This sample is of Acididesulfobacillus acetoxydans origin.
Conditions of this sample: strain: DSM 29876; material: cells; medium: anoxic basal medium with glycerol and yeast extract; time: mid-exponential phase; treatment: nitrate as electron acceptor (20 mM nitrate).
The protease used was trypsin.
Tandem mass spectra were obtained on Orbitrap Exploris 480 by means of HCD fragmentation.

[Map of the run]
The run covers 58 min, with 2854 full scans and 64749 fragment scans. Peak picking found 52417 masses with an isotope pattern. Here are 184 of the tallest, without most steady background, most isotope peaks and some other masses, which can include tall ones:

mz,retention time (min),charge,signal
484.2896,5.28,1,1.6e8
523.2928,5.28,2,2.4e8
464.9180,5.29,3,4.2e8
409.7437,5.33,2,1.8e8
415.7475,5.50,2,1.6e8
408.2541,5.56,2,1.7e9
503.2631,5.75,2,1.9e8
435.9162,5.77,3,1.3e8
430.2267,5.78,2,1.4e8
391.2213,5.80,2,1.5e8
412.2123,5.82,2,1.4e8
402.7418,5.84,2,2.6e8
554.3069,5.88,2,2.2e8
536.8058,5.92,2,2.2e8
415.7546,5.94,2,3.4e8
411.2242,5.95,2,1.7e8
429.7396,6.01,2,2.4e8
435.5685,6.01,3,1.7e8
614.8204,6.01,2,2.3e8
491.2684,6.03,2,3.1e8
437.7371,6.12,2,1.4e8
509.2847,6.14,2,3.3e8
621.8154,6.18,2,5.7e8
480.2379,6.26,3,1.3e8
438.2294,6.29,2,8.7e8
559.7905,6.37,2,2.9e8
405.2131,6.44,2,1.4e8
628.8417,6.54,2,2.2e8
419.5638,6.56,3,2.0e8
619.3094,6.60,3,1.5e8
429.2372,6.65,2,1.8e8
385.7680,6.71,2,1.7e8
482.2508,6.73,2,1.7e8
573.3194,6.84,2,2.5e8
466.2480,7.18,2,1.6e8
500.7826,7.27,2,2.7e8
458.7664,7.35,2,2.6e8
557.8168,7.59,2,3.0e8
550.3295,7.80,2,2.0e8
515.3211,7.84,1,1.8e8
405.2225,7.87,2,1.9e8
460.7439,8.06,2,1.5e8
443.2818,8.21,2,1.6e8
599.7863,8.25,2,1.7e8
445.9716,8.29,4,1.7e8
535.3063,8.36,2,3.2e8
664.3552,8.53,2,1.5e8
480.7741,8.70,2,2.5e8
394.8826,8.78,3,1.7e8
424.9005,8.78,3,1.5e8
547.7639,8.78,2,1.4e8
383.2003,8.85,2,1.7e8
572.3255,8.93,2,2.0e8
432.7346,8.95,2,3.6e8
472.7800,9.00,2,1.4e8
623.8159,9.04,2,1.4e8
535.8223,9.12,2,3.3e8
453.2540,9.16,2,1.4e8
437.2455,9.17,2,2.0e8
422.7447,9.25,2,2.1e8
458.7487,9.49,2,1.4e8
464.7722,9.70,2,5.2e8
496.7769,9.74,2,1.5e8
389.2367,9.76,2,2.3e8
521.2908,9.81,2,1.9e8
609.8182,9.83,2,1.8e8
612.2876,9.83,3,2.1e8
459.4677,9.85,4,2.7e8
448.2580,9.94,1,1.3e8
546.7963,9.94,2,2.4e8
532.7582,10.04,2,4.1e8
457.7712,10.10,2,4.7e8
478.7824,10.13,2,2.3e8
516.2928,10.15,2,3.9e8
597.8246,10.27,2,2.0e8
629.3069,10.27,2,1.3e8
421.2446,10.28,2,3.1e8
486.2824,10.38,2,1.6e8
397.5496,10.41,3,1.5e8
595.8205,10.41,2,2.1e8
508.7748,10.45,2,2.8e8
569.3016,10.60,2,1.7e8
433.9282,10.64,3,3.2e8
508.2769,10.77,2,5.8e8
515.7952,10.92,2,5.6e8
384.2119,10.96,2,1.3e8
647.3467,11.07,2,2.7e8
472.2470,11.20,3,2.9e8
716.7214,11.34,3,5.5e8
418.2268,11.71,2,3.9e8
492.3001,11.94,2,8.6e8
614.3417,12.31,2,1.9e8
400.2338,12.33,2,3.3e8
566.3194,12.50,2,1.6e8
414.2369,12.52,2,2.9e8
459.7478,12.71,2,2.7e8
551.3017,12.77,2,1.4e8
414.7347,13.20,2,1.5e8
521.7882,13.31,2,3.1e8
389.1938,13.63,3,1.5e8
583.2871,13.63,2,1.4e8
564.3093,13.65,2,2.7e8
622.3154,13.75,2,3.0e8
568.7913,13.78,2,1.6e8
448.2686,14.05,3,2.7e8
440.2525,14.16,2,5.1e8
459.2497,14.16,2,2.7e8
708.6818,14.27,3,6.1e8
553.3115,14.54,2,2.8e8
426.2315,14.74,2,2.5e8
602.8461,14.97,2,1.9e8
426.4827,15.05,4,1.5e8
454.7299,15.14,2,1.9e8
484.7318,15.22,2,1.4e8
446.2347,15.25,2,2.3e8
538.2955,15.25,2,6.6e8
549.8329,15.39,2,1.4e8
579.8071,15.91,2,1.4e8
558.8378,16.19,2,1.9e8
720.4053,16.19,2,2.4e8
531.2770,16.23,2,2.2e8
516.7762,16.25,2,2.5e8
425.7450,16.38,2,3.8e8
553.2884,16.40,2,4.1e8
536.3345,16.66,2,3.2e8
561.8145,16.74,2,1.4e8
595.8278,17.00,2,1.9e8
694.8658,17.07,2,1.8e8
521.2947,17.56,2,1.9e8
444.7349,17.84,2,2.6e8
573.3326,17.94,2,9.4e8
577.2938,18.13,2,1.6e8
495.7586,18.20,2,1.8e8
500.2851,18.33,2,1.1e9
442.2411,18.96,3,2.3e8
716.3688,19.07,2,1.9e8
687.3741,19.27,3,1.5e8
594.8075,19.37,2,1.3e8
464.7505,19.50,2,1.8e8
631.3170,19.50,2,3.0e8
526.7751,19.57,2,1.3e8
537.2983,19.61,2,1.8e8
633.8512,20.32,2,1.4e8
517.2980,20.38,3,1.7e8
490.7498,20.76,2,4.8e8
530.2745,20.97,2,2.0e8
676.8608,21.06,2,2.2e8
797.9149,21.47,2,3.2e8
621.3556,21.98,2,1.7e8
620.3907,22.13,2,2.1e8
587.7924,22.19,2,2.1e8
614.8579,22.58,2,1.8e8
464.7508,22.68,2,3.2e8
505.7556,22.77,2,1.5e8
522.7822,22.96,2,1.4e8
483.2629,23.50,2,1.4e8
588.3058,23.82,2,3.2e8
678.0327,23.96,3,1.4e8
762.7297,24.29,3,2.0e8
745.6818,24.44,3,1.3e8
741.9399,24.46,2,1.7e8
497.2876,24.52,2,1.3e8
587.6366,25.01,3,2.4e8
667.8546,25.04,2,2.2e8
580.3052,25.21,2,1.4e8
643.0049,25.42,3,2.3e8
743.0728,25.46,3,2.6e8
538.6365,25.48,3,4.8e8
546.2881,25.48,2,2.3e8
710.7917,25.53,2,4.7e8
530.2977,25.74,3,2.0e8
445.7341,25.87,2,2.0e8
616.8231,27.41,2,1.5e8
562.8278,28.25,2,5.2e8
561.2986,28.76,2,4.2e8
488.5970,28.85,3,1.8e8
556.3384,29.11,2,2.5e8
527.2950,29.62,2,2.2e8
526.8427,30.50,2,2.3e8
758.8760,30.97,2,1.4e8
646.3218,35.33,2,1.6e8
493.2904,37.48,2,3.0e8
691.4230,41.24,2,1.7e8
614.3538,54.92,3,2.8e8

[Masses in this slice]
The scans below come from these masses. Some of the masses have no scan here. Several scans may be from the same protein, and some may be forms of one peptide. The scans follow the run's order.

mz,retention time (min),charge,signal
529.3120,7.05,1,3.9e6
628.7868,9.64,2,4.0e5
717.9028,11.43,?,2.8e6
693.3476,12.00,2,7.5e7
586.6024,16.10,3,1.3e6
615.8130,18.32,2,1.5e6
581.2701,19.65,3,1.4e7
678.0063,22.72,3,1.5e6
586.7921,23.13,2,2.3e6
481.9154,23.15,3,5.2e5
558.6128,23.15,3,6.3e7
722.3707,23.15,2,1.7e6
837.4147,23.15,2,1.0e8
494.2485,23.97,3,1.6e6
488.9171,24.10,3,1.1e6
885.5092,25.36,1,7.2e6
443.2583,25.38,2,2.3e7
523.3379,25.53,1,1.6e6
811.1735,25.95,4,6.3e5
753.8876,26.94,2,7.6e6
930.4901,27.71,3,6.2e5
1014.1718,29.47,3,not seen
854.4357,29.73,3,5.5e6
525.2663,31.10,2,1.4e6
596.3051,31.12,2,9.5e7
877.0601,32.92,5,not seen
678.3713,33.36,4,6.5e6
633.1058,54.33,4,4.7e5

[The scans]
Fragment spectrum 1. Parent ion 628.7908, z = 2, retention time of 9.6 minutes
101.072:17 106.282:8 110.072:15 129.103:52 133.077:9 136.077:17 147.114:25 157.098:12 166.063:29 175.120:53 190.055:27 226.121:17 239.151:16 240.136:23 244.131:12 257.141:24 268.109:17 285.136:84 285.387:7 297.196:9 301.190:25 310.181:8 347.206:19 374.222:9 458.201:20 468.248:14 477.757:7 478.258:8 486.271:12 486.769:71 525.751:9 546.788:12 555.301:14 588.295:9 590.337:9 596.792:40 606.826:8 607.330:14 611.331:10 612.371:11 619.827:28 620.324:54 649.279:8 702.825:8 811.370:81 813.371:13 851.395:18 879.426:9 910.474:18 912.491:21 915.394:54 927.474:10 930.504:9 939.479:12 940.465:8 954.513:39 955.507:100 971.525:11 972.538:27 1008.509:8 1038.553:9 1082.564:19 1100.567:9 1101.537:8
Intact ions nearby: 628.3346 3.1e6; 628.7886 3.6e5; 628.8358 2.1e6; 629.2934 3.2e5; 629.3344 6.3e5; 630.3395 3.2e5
Interpreted peaks: 147.114: y(1) | 310.181: y(2) | 468.248: y(4) | 811.370: y(7) | 190.055: b(1) | 129.103: y(1)-H2O | 525.751: y(9)-NH3++ | 596.792: p-CH4SO++ | 101.072: imm. Q | 136.077: imm. Y
Shortlist:
- [Acetyl]-M[Oxidation]QKPMDASYK (strong)

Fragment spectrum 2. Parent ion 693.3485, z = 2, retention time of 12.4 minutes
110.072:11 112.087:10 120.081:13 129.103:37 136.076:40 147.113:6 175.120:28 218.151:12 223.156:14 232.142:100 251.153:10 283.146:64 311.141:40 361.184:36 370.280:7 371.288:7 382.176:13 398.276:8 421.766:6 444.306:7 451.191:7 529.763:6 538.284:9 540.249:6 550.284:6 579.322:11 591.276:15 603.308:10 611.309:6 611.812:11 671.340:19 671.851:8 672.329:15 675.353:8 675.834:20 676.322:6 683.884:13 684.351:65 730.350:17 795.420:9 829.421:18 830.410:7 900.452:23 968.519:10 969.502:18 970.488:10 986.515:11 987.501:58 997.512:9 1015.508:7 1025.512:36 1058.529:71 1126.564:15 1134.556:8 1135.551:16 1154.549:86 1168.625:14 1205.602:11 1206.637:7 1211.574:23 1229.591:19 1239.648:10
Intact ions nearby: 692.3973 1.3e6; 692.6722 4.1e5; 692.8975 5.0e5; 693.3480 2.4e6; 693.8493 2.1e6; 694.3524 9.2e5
Interpreted peaks: 175.120: y(1) | 232.142: y(2) | 361.184: y(3) | 591.276: y(5) | 538.284: y(10)++ | 611.812: y(11)++ | 311.141: b(2) | 382.176: b(3) | 540.249: b(5) | 795.420: b(7) | 1025.512: b(9) | 1154.549: b(10) | 1211.574: b(11) | 730.350: y(6)-NH3 | 829.421: y(7)-NH3 | 900.452: y(8)-NH3 | 986.515: y(9)-H2O | 987.501: y(9)-NH3 | 1058.529: y(10)-NH3 | 529.763: y(10)-NH3++ | 1205.602: y(11)-NH3 | 603.308: y(11)-NH3++ | 283.146: a(2) | 997.512: a(9) | 1126.564: a(10) | 684.351: p-H2O++ | 112.087: imm. R-NH3 | 120.081: imm. F | 136.076: imm. Y
Shortlist:
- YFASAVRTEEGR (very strong)

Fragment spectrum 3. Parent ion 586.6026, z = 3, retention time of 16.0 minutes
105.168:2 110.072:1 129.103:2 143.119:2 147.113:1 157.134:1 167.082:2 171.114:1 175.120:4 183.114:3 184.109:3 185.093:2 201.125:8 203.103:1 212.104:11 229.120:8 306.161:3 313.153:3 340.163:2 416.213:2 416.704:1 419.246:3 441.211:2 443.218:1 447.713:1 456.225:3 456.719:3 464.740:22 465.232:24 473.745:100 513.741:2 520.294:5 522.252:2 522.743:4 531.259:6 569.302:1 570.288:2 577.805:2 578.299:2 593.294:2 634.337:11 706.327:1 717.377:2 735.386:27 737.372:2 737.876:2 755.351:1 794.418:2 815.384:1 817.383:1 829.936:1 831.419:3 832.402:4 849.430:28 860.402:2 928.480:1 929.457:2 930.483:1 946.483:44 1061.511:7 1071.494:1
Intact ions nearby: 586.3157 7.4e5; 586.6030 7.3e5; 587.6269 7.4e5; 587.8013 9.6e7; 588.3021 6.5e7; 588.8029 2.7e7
Interpreted peaks: 147.113: y(1) | 593.294: y(5) | 817.383: y(7) | 930.483: y(8) | 706.327: y(12)++ | 129.103: y(1)-H2O | 110.072: imm. H
Shortlist:
- GSTTGNYM[Oxidation]LSHPDFSK (strong)

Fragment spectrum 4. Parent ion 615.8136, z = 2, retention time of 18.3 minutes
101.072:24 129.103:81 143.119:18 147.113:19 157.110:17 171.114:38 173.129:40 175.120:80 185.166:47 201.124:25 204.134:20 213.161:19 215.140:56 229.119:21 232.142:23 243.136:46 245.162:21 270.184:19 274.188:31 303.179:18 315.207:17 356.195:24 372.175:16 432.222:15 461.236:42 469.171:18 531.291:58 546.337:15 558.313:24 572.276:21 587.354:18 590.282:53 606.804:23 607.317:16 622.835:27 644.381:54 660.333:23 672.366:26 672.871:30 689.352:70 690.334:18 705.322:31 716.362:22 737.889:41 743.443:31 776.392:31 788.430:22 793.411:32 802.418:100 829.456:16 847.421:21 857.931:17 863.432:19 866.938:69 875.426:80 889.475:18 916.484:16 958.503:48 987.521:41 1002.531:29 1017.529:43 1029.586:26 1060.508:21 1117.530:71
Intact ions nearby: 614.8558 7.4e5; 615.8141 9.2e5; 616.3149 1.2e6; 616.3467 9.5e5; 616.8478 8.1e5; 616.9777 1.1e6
Interpreted peaks: 147.113: y(1) | 204.134: y(2) | 461.236: y(5) | 590.282: y(6) | 689.352: y(7) | 875.426: y(8) | 1060.508: y(10) | 1117.530: y(11) | 171.114: b(2) | 356.195: b(4) | 129.103: y(1)-H2O | 572.276: y(6)-H2O | 143.119: a(2) | 606.804: p-H2O++ | 101.072: imm. Q
Shortlist:
- IGGQWVEGAEGK (very strong)

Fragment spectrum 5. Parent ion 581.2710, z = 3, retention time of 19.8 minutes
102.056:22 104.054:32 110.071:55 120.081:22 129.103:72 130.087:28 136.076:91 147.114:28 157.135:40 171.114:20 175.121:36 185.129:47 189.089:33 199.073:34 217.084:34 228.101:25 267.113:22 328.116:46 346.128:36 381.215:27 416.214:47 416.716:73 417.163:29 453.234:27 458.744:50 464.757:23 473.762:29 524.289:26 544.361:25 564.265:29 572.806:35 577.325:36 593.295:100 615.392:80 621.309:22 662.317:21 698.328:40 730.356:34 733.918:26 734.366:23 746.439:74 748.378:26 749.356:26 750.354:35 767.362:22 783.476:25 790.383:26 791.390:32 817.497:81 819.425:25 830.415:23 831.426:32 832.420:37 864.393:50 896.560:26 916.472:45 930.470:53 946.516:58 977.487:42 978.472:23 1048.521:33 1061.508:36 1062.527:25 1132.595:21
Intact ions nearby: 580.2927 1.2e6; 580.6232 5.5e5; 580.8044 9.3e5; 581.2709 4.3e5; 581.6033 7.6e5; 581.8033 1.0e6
Relative to scan 3, this peptide measures about 15.99 Da lighter. Shared peaks include that scan's y(1), y(5) and y(8). Shifted by that mass, divided by the ion's charge: scan 3's y(12)++ to 698.328.
Interpreted peaks: 147.114: y(1) | 381.215: y(3) | 593.295: y(5) | 730.356: y(6) | 930.470: y(8) | 1061.508: y(9) | 698.328: y(12)++ | 129.103: y(1)-H2O | 130.087: y(1)-NH3 | 228.101: b(3)-H2O | 104.054: imm. M | 110.071: imm. H | 120.081: imm. F | 136.076: imm. Y
Shortlist:
- GSTTGNYMLSHPDFSK (strong)

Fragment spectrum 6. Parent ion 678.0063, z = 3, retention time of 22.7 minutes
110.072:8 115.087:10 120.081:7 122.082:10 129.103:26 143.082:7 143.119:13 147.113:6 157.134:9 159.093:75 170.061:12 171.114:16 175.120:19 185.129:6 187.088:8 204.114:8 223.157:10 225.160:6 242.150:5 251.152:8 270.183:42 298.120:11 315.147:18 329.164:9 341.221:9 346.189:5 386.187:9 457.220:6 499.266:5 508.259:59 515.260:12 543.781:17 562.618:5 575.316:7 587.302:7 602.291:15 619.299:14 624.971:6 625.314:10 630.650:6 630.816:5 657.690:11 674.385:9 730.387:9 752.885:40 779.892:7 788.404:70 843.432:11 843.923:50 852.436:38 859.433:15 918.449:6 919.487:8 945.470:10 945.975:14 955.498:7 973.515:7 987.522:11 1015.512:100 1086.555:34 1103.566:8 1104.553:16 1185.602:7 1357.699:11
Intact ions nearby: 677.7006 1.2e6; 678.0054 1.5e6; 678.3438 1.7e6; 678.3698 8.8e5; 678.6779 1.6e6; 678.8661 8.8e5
Interpreted peaks: 175.120: y(1) | 515.260: y(4) | 602.291: y(5) | 730.387: y(6) | 859.433: y(7) | 987.522: y(8) | 630.816: y(10)++ | 1357.699: y(11) | 752.885: y(12)++ | 788.404: y(13)++ | 852.436: y(14)++ | 945.470: y(15)++ | 630.650: y(15)+++ | 143.082: b(2) | 329.164: b(3) | 457.220: b(4) | 587.302: b(10)++ | 779.892: y(13)-NH3++ | 843.432: y(14)-H2O++ | 843.923: y(14)-NH3++ | 115.087: a(2) | 315.147: int WQ | 386.187: int AWQ | 499.266: int PSWK | 120.081: imm. F | 159.093: imm. W | 945.975: y(15)++ isotope
Shortlist:
- AAWQAFPSWKEKSPQDR (strong)
Likely interfering peptide: GIVAPEDVAEVTR/2 at m/z 678.36, with 171.114: b(2) | 270.183: b(3) | 341.221: b(4) | 575.316: y(5) | 674.385: y(6) | 1015.512: y(9) | 1086.555: y(10)

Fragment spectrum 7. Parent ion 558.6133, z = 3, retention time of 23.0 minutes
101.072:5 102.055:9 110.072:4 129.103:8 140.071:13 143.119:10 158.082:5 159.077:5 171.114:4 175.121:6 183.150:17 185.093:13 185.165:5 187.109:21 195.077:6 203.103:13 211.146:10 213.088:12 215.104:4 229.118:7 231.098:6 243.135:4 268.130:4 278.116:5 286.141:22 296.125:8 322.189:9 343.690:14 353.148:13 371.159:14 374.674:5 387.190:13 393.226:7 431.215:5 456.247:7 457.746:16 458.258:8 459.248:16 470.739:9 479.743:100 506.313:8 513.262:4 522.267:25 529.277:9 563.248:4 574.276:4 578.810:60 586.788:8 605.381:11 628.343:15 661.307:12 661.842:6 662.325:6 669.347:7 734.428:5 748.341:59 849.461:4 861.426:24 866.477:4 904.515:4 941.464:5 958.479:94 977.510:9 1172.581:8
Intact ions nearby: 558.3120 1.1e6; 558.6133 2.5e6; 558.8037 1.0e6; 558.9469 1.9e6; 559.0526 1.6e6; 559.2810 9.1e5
Interpreted peaks: 175.121: y(1) | 322.189: y(2) | 459.248: y(3) | 574.276: y(4) | 661.307: y(5) | 748.341: y(6) | 374.674: y(6)++ | 861.426: y(7) | 431.215: y(7)++ | 958.479: y(8) | 479.743: y(8)++ | 529.277: y(9)++ | 1172.581: y(10) | 586.788: y(10)++ | 231.098: b(2) | 470.739: y(8)-H2O++ | 213.088: b(2)-H2O | 371.159: b(4)-H2O | 102.055: a(1) | 203.103: a(2) | 143.119: int GI-CO | 159.077: int TG | 171.114: int GI | 183.150: int PL-CO | 187.109: int DV-CO | 211.146: int PL | 215.104: int DV | 229.118: int ID | 286.141: int GID | 387.190: int TGID | 110.072: imm. H
Shortlist:
- ETTGIDVPLSSDHFR (very strong)
Likely interfering peptide: AIHALVEDQVLEVEPGRNSR/4 at m/z 558.80, with 393.226: b(4) | 506.313: b(5) | 605.381: b(6) | 734.428: b(7) | 977.510: b(9)

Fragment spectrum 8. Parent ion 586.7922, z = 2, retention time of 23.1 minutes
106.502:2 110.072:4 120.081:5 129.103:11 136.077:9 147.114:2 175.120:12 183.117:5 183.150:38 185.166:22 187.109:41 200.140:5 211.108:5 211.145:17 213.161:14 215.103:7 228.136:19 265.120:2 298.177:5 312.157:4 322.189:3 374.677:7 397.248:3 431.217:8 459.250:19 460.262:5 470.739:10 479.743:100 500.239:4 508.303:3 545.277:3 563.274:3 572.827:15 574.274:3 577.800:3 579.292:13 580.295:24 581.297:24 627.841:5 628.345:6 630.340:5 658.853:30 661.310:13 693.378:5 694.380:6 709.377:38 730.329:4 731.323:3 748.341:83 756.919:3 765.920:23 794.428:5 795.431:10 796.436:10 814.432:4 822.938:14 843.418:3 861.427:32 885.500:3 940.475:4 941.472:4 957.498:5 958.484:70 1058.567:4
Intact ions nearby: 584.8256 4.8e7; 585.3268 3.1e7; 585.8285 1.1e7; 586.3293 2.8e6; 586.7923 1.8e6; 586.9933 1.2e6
Compared with scan 7, the neutral mass is about 501.25 Da lighter. The two peak together, so the shorter may have broken off the longer in the ion source. Recurring here: scan 7's y(4), y(5), y(6), y(6)++, y(7), y(7)++, y(8) and y(8)++.
Interpreted peaks: 175.120: y(1) | 322.189: y(2) | 459.250: y(3) | 574.274: y(4) | 661.310: y(5) | 748.341: y(6) | 374.677: y(6)++ | 861.427: y(7) | 431.217: y(7)++ | 958.484: y(8) | 479.743: y(8)++ | 215.103: b(2) | 312.157: b(3) | 730.329: y(6)-H2O | 843.418: y(7)-H2O | 940.475: y(8)-H2O | 470.739: y(8)-H2O++ | 581.297: b(6)-H2O | 187.109: a(2) | 183.150: int PL-CO | 211.145: int PL | 298.177: int PLS | 397.248: int VPLS | 500.239: int PLSSD | 110.072: imm. H | 120.081: imm. F | 941.472: y(8)-H2O isotope
Shortlist:
- DVPLSSDHFR (very strong)

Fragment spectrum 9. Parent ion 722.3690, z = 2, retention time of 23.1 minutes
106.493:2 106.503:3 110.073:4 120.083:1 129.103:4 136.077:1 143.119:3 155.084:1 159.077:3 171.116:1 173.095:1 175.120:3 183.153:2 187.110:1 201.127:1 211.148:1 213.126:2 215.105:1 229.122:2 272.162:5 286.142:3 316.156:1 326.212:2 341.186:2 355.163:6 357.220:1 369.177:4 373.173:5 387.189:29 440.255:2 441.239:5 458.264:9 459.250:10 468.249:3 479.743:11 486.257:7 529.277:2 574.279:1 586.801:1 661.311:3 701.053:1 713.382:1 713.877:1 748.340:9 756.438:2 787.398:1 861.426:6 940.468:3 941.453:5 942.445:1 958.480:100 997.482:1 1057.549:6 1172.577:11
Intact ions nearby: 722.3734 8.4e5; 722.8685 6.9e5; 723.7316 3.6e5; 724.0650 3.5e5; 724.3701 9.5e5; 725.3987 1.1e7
Against scan 7, the neutral mass is about 230.09 Da lighter. The two peak together, so the shorter may have broken off the longer in the ion source. The peaks in common include that scan's y(4), y(5), y(6), y(7), y(8), y(8)++, y(9)++ and y(10).
Interpreted peaks: 175.120: y(1) | 459.250: y(3) | 574.279: y(4) | 661.311: y(5) | 748.340: y(6) | 861.426: y(7) | 958.480: y(8) | 479.743: y(8)++ | 1057.549: y(9) | 529.277: y(9)++ | 1172.577: y(10) | 159.077: b(2) | 272.162: b(3) | 387.189: b(4) | 486.257: b(5) | 441.239: y(3)-H2O | 940.468: y(8)-H2O | 941.453: y(8)-NH3 | 369.177: b(4)-H2O | 468.249: b(5)-H2O | 458.264: a(5) | 143.119: int GI-CO | 171.116: int GI | 187.110: int DV-CO | 215.105: int DV | 286.142: int GID | 110.073: imm. H | 120.083: imm. F
Shortlist:
- TGIDVPLSSDHFR (very strong)

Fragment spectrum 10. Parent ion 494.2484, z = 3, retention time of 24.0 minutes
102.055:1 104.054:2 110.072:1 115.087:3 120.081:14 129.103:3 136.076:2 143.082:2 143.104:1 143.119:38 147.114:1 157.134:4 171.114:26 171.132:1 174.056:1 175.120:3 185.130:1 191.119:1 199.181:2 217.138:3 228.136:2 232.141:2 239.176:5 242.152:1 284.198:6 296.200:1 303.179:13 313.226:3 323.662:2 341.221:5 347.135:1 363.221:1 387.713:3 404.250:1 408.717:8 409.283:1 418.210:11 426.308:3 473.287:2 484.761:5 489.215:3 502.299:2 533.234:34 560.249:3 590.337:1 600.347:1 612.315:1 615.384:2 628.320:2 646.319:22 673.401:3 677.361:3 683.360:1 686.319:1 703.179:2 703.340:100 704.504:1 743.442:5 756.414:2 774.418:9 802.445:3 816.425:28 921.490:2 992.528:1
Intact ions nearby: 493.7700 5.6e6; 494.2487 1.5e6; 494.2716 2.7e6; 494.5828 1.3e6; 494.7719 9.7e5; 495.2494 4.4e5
Interpreted peaks: 147.114: y(1) | 404.250: y(3) | 590.337: y(4) | 677.361: y(5) | 774.418: y(6) | 387.713: y(6)++ | 921.490: y(7) | 992.528: y(8) | 143.082: b(2) | 489.215: b(4) | 560.249: b(5) | 129.103: y(1)-H2O | 756.414: y(6)-H2O | 115.087: a(2) | 102.055: imm. E | 120.081: imm. F
Shortlist:
- AAW[Dioxidation]QAFPSWKEK (weak)

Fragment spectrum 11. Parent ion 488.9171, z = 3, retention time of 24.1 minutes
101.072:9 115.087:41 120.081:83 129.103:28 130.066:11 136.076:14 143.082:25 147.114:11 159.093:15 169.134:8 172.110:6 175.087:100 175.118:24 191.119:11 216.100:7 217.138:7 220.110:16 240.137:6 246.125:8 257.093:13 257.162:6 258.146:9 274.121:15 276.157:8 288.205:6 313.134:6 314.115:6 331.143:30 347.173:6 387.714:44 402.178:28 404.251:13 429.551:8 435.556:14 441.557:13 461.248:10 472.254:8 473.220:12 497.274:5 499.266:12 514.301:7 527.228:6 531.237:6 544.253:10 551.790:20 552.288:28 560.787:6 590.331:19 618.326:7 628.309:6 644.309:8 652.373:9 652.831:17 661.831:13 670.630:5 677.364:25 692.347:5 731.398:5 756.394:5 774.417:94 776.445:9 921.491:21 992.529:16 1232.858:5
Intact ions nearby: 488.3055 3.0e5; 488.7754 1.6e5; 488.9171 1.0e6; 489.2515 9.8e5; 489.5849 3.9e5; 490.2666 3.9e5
Relative to scan 6, this peptide measures about 567.27 Da lighter. The peaks in common include scan 6's b(2). Shifted by that mass, divided by the ion's charge: scan 6's y(15)++ to 661.831 (y(10)++ here), y(15)+++ to 441.557 (y(10)+++ here).
Interpreted peaks: 147.114: y(1) | 276.157: y(2) | 404.251: y(3) | 590.331: y(4) | 677.364: y(5) | 774.417: y(6) | 387.714: y(6)++ | 921.491: y(7) | 461.248: y(7)++ | 992.529: y(8) | 661.831: y(10)++ | 441.557: y(10)+++ | 143.082: b(2) | 473.220: b(4) | 544.253: b(5) | 129.103: y(1)-H2O | 258.146: y(2)-H2O | 130.066: y(2)-NH3++ | 551.790: y(9)-H2O++ | 552.288: y(9)-NH3++ | 652.831: y(10)-H2O++ | 527.228: b(5)-NH3 | 115.087: a(2) | 246.125: int AW[Oxidation]-CO | 274.121: int AW[Oxidation] | 331.143: int W[Oxidation]Q | 347.173: int QAF | 402.178: int AW[Oxidation]Q | 499.266: int PSWK | 628.309: int PSWKE | 101.072: imm. Q | 120.081: imm. F | 159.093: imm. W
Shortlist:
- AAW[Oxidation]QAFPSWKEK (moderate)

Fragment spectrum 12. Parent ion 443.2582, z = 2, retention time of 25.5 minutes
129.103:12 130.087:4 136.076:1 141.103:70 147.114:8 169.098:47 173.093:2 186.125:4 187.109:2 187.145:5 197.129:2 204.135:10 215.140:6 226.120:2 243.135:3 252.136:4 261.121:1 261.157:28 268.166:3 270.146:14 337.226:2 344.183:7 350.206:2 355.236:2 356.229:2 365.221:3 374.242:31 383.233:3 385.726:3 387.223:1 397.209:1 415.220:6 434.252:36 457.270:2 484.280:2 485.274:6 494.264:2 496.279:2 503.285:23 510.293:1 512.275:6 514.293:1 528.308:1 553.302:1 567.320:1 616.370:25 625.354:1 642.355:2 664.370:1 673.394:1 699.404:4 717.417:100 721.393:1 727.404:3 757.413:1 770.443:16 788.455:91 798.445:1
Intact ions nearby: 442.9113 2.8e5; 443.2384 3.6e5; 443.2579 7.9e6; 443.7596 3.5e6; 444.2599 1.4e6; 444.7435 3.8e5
Interpreted peaks: 147.114: y(1) | 204.135: y(2) | 261.157: y(3) | 374.242: y(4) | 503.285: y(5) | 616.370: y(6) | 717.417: y(7) | 788.455: y(8) | 169.098: b(2) | 270.146: b(3) | 383.233: b(4) | 512.275: b(5) | 625.354: b(6) | 129.103: y(1)-H2O | 130.087: y(1)-NH3 | 186.125: y(2)-H2O | 187.109: y(2)-NH3 | 356.229: y(4)-H2O | 485.274: y(5)-H2O | 699.404: y(7)-H2O | 350.206: y(7)-H2O++ | 770.443: y(8)-H2O | 385.726: y(8)-H2O++ | 252.136: b(3)-H2O | 365.221: b(4)-H2O | 494.264: b(5)-H2O | 664.370: b(7)-H2O | 721.393: b(8)-H2O | 141.103: a(2) | 355.236: a(4) | 484.280: a(5) | 434.252: p-H2O++ | 173.093: int AT | 187.145: int TL-CO | 197.129: int TL-H2O | 215.140: int TL | 243.135: int LE | 344.183: int TLE | 415.220: int ATLE | 457.270: int TLEL
Shortlist:
- PATLELGGK (very strong)

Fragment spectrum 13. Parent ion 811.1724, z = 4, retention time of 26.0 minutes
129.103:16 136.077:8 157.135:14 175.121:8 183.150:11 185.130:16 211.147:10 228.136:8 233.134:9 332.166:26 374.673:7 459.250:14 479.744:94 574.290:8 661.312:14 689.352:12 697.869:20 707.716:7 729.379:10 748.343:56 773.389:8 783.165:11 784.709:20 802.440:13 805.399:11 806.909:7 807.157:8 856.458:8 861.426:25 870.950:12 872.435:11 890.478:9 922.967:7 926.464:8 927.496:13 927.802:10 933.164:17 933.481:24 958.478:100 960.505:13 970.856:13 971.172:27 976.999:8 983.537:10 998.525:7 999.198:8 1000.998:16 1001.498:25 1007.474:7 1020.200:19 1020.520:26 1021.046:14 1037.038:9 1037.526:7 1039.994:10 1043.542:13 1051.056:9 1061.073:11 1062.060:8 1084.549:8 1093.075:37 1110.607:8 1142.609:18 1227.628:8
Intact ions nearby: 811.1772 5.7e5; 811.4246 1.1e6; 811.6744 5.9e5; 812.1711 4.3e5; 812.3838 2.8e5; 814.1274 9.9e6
Compared with scan 7, the neutral mass is about 1567.84 Da heavier. The peaks in common include that scan's y(1), y(3), y(5), y(6), y(6)++, y(7), y(8) and y(8)++.
Interpreted peaks: 175.121: y(1) | 459.250: y(3) | 661.312: y(5) | 748.343: y(6) | 374.673: y(6)++ | 861.426: y(7) | 958.478: y(8) | 479.744: y(8)++ | 1020.520: y(18)++ | 1227.628: y(22)++ | 856.458: y(23)+++ | 933.164: y(25)+++ | 970.856: y(26)+++ | 1043.542: y(28)+++ | 185.130: b(2) | 332.166: b(3) | 574.290: b(5) | 1093.075: b(20)++ | 1142.609: b(21)++ | 697.869: b(13)-H2O++ | 1084.549: b(20)-NH3++ | 157.135: a(2) | 806.909: p-NH3++++ | 183.150: int PI-CO | 211.147: int PI | 807.157: p-NH3++++ isotope
Shortlist:
- LAM[Oxidation]IETLDNGKPIRETTGIDVPLSSDHFR (very strong)

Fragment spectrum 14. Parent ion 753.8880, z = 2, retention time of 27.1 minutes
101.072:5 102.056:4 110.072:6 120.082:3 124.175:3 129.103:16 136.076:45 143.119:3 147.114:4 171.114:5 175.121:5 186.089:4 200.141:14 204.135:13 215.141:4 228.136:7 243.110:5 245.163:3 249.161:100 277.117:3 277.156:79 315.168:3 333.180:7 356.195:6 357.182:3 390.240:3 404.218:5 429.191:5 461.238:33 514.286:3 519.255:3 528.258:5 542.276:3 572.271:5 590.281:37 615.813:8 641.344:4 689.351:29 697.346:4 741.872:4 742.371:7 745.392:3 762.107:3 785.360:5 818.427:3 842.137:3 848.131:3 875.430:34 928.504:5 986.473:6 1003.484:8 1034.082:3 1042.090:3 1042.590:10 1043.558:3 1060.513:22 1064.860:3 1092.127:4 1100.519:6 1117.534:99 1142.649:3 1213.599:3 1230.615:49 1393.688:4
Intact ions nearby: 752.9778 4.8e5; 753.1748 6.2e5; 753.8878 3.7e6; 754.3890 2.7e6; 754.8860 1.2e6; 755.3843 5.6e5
Against scan 4, this peptide measures about 276.15 Da heavier. The peaks in common include that scan's y(1), y(2), y(5), y(6), y(7), y(8), y(10) and y(11).
Interpreted peaks: 147.114: y(1) | 204.135: y(2) | 333.180: y(3) | 404.218: y(4) | 461.238: y(5) | 590.281: y(6) | 689.351: y(7) | 875.430: y(8) | 1003.484: y(9) | 1060.513: y(10) | 1117.534: y(11) | 1230.615: y(12) | 615.813: y(12)++ | 1393.688: y(13) | 697.346: y(13)++ | 277.156: b(2) | 390.240: b(3) | 818.427: b(7) | 129.103: y(1)-H2O | 315.168: y(3)-H2O | 572.271: y(6)-H2O | 986.473: y(9)-NH3 | 1100.519: y(11)-NH3 | 1213.599: y(12)-NH3 | 249.161: a(2) | 143.119: int IG-CO | 171.114: int IG | 186.089: int GQ | 228.136: int IGG | 243.110: int GGQ | 356.195: int IGGQ | 357.182: int VEGA | 429.191: int GGQW | 101.072: imm. Q | 102.056: imm. E | 136.076: imm. Y
Shortlist:
- LYIGGQWVEGAEGK (very strong)

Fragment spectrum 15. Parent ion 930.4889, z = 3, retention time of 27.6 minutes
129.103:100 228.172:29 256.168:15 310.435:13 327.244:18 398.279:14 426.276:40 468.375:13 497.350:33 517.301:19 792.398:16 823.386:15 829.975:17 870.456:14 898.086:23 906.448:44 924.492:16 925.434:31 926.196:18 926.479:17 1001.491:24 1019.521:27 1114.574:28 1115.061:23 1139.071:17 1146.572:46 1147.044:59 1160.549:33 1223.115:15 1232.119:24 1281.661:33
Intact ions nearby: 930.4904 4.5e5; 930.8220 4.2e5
Interpreted peaks: 517.301: y(4) | 792.398: y(6) | 906.448: y(7) | 1019.521: y(8) | 1146.572: y(19)++ | 228.172: b(2) | 327.244: b(3) | 497.350: b(5) | 129.103: y(1)-H2O | 1001.491: y(8)-H2O | 1223.115: y(21)-NH3++ | 924.492: p-NH3+++ | 398.279: int KVGL
Shortlist:
- VKVGLPWEKDTLMGSQINQM[Oxidation]QLEK with an M+1 precursor (moderate)
- VKVGLPWEKDTLMGSQ[Deamidated]INQM[Oxidation]QLEK (very weak)
A deamidated peptide is hard to tell from a heavier isotope of the unmodified one.

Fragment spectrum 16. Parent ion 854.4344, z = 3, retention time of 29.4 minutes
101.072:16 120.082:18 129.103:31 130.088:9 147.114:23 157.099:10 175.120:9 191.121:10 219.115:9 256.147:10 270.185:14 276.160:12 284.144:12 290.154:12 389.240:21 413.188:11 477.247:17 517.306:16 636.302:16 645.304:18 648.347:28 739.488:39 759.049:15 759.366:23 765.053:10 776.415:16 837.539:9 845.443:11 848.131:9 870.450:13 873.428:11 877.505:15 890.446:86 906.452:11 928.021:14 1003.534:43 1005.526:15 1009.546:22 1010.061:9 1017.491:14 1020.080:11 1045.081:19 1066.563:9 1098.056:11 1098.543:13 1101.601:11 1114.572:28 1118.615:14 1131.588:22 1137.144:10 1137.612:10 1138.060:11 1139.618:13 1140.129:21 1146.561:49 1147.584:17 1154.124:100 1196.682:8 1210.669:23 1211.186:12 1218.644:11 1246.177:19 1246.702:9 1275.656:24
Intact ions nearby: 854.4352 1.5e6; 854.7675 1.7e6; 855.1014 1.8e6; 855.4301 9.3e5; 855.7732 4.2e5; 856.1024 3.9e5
Interpreted peaks: 147.114: y(1) | 276.160: y(2) | 389.240: y(3) | 517.306: y(4) | 648.347: y(5) | 776.415: y(6) | 890.446: y(7) | 1003.534: y(8) | 1131.588: y(9) | 1218.644: y(10) | 1275.656: y(11) | 1098.056: y(18)++ | 1146.561: y(19)++ | 157.099: b(2) | 270.185: b(3) | 1139.618: b(10) | 130.088: y(1)-NH3 | 759.366: y(6)-NH3 | 873.428: y(7)-NH3 | 1114.572: y(9)-NH3 | 1138.060: y(19)-NH3++ | 129.103: a(2) | 256.147: int PW-CO | 284.144: int PW | 413.188: int PWE | 101.072: imm. Q
Shortlist:
- VGLPWEKDTLM[Oxidation]GSQINQMQLEK (very strong)

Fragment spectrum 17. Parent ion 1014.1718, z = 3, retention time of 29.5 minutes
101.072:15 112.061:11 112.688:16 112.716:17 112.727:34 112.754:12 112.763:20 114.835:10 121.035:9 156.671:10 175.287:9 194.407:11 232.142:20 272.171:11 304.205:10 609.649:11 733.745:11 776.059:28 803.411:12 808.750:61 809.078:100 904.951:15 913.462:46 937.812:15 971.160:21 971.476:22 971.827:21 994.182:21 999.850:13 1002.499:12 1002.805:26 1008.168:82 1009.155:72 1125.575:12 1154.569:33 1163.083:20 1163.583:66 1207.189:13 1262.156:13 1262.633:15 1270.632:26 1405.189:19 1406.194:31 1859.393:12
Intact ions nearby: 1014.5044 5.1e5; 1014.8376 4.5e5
Interpreted peaks: 232.142: y(2) | 913.462: y(15)++ | 1163.083: y(20)++ | 1405.189: b(25)++ | 904.951: y(15)-NH3++ | 1154.569: y(20)-NH3++ | 1008.168: p-H2O+++
Shortlist:
- ETTGIDVPLSSDHFRYFASAVRTEEGR (weak)

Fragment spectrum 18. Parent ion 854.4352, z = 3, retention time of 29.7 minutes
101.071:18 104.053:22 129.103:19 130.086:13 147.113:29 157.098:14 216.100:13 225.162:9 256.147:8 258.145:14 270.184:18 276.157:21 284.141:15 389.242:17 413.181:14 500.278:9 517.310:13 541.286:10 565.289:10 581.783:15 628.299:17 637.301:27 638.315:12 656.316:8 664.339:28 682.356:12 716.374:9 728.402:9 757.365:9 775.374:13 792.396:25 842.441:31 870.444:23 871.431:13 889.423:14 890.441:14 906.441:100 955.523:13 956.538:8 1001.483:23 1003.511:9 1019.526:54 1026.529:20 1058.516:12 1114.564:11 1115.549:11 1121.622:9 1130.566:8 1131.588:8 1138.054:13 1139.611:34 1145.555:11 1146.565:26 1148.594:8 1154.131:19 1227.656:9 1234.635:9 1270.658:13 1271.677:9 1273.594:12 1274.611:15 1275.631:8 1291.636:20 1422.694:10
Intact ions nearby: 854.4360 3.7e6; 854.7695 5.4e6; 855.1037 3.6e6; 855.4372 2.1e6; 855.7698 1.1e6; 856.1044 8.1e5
Same precursor as scan 16 and at about the same time. A modification may sit on another residue here, which would move the fragments between the two sites. The peaks in common include scan 16's b(2), b(3), b(10), y(1), y(2), y(3) and y(19)++.
Interpreted peaks: 147.113: y(1) | 276.157: y(2) | 389.242: y(3) | 664.339: y(5) | 792.396: y(6) | 906.441: y(7) | 1019.526: y(8) | 1291.636: y(11) | 1422.694: y(12) | 1146.565: y(19)++ | 157.098: b(2) | 270.184: b(3) | 682.356: b(6) | 1026.529: b(9) | 1139.611: b(10) | 1270.658: b(11) | 130.086: y(1)-NH3 | 258.145: y(2)-H2O | 500.278: y(4)-NH3 | 728.402: y(6)-CH4SO | 775.374: y(6)-NH3 | 842.441: y(7)-CH4SO | 889.423: y(7)-NH3 | 955.523: y(8)-CH4SO | 1130.566: y(9)-NH3 | 565.289: y(9)-H2O++ | 1274.611: y(11)-NH3 | 1114.564: y(19)-CH4SO++ | 1138.054: y(19)-NH3++ | 129.103: a(2) | 216.100: int SQ | 256.147: int PW-CO | 284.141: int PW | 413.181: int PWE | 101.071: imm. Q | 104.053: imm. M
Shortlist:
- VGLPWEKDTLMGSQINQM[Oxidation]QLEK (very strong)

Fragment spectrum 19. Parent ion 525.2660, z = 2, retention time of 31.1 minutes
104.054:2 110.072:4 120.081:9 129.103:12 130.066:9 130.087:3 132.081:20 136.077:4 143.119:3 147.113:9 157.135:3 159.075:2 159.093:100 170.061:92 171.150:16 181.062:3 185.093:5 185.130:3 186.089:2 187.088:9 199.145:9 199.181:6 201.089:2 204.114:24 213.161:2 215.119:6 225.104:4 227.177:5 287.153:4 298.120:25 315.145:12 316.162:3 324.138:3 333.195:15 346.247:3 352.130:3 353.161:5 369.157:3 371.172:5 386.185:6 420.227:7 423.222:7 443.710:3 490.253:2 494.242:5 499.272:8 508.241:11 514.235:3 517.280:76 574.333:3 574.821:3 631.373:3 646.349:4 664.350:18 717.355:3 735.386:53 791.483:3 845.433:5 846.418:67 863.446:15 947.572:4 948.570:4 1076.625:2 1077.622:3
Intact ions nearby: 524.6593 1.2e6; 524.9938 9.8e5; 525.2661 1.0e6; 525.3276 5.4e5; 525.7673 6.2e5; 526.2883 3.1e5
Interpreted peaks: 147.113: y(1) | 333.195: y(2) | 420.227: y(3) | 517.280: y(4) | 664.350: y(5) | 735.386: y(6) | 863.446: y(7) | 315.145: b(2) | 386.185: b(3) | 129.103: y(1)-H2O | 130.087: y(1)-NH3 | 499.272: y(4)-H2O | 845.433: y(7)-H2O | 846.418: y(7)-NH3 | 423.222: y(7)-H2O++ | 298.120: b(2)-NH3 | 369.157: b(3)-NH3 | 287.153: a(2) | 185.093: int PS | 353.161: int PSW-H2O | 371.172: int PSW | 120.081: imm. F | 159.093: imm. W
Shortlist:
- WQAFPSWK (very strong)

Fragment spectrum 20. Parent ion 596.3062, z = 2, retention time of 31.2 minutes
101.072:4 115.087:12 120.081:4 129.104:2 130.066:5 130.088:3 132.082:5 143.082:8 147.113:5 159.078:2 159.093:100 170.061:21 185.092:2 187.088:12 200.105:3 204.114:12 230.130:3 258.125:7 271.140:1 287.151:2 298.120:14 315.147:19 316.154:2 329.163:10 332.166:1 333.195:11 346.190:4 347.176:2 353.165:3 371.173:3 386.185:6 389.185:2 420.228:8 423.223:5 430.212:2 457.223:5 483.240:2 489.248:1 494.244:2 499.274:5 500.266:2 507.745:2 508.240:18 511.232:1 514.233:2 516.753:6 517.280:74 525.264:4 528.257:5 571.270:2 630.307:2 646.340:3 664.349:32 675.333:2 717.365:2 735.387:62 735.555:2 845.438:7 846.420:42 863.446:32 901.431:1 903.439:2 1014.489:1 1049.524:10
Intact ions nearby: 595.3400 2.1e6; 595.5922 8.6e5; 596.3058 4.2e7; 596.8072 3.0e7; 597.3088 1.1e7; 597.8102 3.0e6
Compared with scan 19, this peptide measures about 142.08 Da heavier. The two peak together, so the shorter may have broken off the longer in the ion source. Recurring here: scan 19's y(1), y(2), y(3), y(4), y(5), y(6) and y(7). Shifted by that mass: that scan's b(2) to 457.223 (b(4) here), b(3) to 528.257 (b(5) here).
Interpreted peaks: 147.113: y(1) | 333.195: y(2) | 420.228: y(3) | 517.280: y(4) | 664.349: y(5) | 735.387: y(6) | 863.446: y(7) | 1049.524: y(8) | 525.264: y(8)++ | 143.082: b(2) | 329.163: b(3) | 457.223: b(4) | 528.257: b(5) | 675.333: b(6) | 129.104: y(1)-H2O | 130.088: y(1)-NH3 | 499.274: y(4)-H2O | 646.340: y(5)-H2O | 845.438: y(7)-H2O | 846.420: y(7)-NH3 | 423.223: y(7)-H2O++ | 516.753: y(8)-NH3++ | 511.232: b(5)-NH3 | 115.087: a(2) | 500.266: a(5) | 185.092: int PS | 200.105: int QA | 230.130: int AW-CO | 258.125: int AW | 287.151: int WQ-CO | 315.147: int WQ | 347.176: int QAF | 353.165: int PSW-H2O | 371.173: int PSW | 386.185: int AWQ | 101.072: imm. Q | 120.081: imm. F | 159.093: imm. W
Shortlist:
- AAWQAFPSWK (very strong)

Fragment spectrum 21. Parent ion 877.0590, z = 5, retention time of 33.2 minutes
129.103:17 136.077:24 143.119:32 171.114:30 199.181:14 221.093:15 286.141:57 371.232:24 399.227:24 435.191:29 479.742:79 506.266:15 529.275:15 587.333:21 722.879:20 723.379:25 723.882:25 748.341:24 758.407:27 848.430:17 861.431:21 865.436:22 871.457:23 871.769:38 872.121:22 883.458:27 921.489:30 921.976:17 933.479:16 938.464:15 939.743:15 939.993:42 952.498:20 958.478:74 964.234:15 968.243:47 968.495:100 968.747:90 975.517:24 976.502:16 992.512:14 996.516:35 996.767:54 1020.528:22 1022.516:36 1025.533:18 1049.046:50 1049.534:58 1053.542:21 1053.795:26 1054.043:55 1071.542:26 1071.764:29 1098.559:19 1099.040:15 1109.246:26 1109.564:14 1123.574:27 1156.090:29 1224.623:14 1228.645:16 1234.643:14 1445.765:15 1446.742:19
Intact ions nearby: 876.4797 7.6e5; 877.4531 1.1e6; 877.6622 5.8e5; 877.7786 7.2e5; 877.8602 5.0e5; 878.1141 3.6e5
Compared with scan 13, this peptide measures about 1139.60 Da heavier. Recurring here: that scan's y(6), y(7), y(8), y(8)++ and y(18)++.
Interpreted peaks: 748.341: y(6) | 861.431: y(7) | 958.478: y(8) | 479.742: y(8)++ | 529.275: y(9)++ | 1020.528: y(18)++ | 723.379: y(19)+++ | 1228.645: y(33)+++ | 171.114: b(2) | 286.141: b(3) | 399.227: b(4) | 883.458: b(9) | 1446.742: y(26)-H2O++ | 865.436: b(9)-H2O | 1123.574: b(11)-NH3 | 848.430: b(16)-H2O++ | 1098.559: b(21)-H2O++ | 1099.040: b(21)-NH3++ | 143.119: a(2) | 371.232: a(4)
Shortlist:
- VADLIDANAEKLAM[Oxidation]IETLDNGKPIRETTGIDVPLSSDHFR (strong)

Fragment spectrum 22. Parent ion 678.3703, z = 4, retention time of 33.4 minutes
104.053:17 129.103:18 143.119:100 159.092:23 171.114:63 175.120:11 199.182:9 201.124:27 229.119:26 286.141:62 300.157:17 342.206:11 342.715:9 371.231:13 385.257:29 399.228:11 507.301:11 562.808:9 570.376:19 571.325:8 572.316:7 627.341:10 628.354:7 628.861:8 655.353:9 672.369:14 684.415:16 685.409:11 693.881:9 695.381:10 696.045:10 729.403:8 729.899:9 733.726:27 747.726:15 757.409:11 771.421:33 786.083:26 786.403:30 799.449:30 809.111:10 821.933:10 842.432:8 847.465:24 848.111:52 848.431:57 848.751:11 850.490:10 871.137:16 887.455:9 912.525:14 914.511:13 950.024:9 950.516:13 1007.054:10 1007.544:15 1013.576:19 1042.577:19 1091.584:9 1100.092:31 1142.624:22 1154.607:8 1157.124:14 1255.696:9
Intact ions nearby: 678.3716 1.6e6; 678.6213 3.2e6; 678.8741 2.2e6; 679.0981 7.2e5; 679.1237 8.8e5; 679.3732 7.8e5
Against scan 21, this peptide measures about 1670.81 Da lighter. The peaks in common include scan 21's b(2), b(3) and b(4).
Interpreted peaks: 175.120: y(1) | 385.257: y(3) | 570.376: y(5) | 684.415: y(6) | 342.715: y(6)++ | 799.449: y(7) | 912.525: y(8) | 1013.576: y(9) | 507.301: y(9)++ | 1142.624: y(10) | 1255.696: y(11) | 628.354: y(11)++ | 693.881: y(12)++ | 729.403: y(13)++ | 914.511: y(16)++ | 950.024: y(17)++ | 1007.054: y(18)++ | 1042.577: y(19)++ | 695.381: y(19)+++ | 1100.092: y(20)++ | 733.726: y(20)+++ | 771.421: y(21)+++ | 809.111: y(22)+++ | 847.465: y(23)+++ | 871.137: y(24)+++ | 171.114: b(2) | 286.141: b(3) | 399.228: b(4) | 627.341: b(6) | 562.808: y(10)-H2O++ | 1091.584: y(20)-NH3++ | 1154.607: b(22)-H2O++ | 143.119: a(2) | 371.231: a(4) | 201.124: int DL-CO | 229.119: int DL | 300.157: int ADL | 342.206: int DLI | 104.053: imm. M | 628.861: y(11)++ isotope | 729.899: y(13)++ isotope
Shortlist:
- VADLIDANAEKLAMIETLDNGKPIR (very strong)

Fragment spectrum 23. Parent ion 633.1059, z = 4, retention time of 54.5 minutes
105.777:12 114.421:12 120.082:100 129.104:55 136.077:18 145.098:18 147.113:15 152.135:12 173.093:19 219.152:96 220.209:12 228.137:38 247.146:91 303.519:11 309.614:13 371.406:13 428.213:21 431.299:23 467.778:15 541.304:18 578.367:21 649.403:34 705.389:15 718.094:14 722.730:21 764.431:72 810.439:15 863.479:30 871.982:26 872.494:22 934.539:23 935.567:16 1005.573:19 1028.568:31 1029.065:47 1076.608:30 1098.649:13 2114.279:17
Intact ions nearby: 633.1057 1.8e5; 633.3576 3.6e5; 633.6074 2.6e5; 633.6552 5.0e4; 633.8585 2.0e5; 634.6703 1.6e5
Interpreted peaks: 147.113: y(1) | 431.299: y(4) | 578.367: y(5) | 649.403: y(6) | 764.431: y(7) | 934.539: y(9) | 467.778: y(9)++ | 1005.573: y(10) | 1076.608: y(11) | 871.982: y(16)++ | 1028.568: y(19)++ | 247.146: b(2) | 129.104: y(1)-H2O | 863.479: y(16)-NH3++ | 219.152: a(2) | 228.137: int VQ | 428.213: int VQEA | 120.082: imm. F | 136.077: imm. Y | 1029.065: y(19)++ isotope
Shortlist:
- VFVQEAIYDKFLAAAVDAFGKVK (very strong)

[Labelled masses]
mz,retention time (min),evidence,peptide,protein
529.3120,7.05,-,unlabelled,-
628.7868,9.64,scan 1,[Acetyl]-M[Oxidation]QKPMDASYK,Aldehyde dehydrogenase B (A0A8S0WW96)
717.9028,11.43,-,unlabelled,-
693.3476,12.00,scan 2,YFASAVRTEEGR,Aldehyde dehydrogenase B (A0A8S0WW96)
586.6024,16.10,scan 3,GSTTGNYM[Oxidation]LSHPDFSK,Aldehyde dehydrogenase B (A0A8S0WW96)
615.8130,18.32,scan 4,IGGQWVEGAEGK,Aldehyde dehydrogenase B (A0A8S0WW96)
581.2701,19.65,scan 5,GSTTGNYMLSHPDFSK,Aldehyde dehydrogenase B (A0A8S0WW96)
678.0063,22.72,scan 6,AAWQAFPSWKEKSPQDR,Aldehyde dehydrogenase B (A0A8S0WW96)
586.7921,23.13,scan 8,DVPLSSDHFR,Aldehyde dehydrogenase B (A0A8S0WW96)
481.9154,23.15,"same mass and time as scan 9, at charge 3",TGIDVPLSSDHFR,Aldehyde dehydrogenase B (A0A8S0WW96)
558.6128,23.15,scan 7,ETTGIDVPLSSDHFR,Aldehyde dehydrogenase B (A0A8S0WW96)
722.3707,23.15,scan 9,TGIDVPLSSDHFR,Aldehyde dehydrogenase B (A0A8S0WW96)
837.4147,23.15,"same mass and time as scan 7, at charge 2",ETTGIDVPLSSDHFR,Aldehyde dehydrogenase B (A0A8S0WW96)
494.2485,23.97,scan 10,AAW[Dioxidation]QAFPSWKEK (only a guess),"Aldehyde dehydrogenase B (A0A8S0WW96), if the peptide is right"
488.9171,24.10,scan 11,AAW[Oxidation]QAFPSWKEK (uncertain),"Aldehyde dehydrogenase B (A0A8S0WW96), if the peptide is right"
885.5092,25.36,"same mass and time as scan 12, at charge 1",PATLELGGK,Aldehyde dehydrogenase B (A0A8S0WW96)
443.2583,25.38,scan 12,PATLELGGK,Aldehyde dehydrogenase B (A0A8S0WW96)
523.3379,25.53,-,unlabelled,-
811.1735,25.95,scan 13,LAM[Oxidation]IETLDNGKPIRETTGIDVPLSSDHFR,Aldehyde dehydrogenase B (A0A8S0WW96)
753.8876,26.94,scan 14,LYIGGQWVEGAEGK,Aldehyde dehydrogenase B (A0A8S0WW96)
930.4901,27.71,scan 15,VKVGLPWEKDTLMGSQINQM[Oxidation]QLEK with an M+1 precursor (uncertain),Aldehyde dehydrogenase B (A0A8S0WW96)
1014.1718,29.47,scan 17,ETTGIDVPLSSDHFRYFASAVRTEEGR (uncertain),"Aldehyde dehydrogenase B (A0A8S0WW96), if the peptide is right"
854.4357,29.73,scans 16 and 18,VGLPWEKDTLMGSQINQM[Oxidation]QLEK,Aldehyde dehydrogenase B (A0A8S0WW96)
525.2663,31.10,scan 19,WQAFPSWK,Aldehyde dehydrogenase B (A0A8S0WW96)
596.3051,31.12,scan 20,AAWQAFPSWK,Aldehyde dehydrogenase B (A0A8S0WW96)
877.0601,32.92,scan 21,VADLIDANAEKLAM[Oxidation]IETLDNGKPIRETTGIDVPLSSDHFR,Aldehyde dehydrogenase B (A0A8S0WW96)
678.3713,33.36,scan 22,VADLIDANAEKLAMIETLDNGKPIR,Aldehyde dehydrogenase B (A0A8S0WW96)
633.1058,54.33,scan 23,VFVQEAIYDKFLAAAVDAFGKVK,Aldehyde dehydrogenase B (A0A8S0WW96)

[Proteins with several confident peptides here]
- Scans 1, 2, 3, 4, 5, 6, 7, 8, 9, 12, 13, 14, 15, 16, 18, 19, 20, 21, 22 and 23: 18 peptides of Aldehyde dehydrogenase B (DEACI_0771, A0A8S0WW96). These scans cover residues 1-24, 54-70, 77-128, 210-225, 248-256 and 292-336 of its 491 residues. Scans 10, 11 and 17 may belong here too.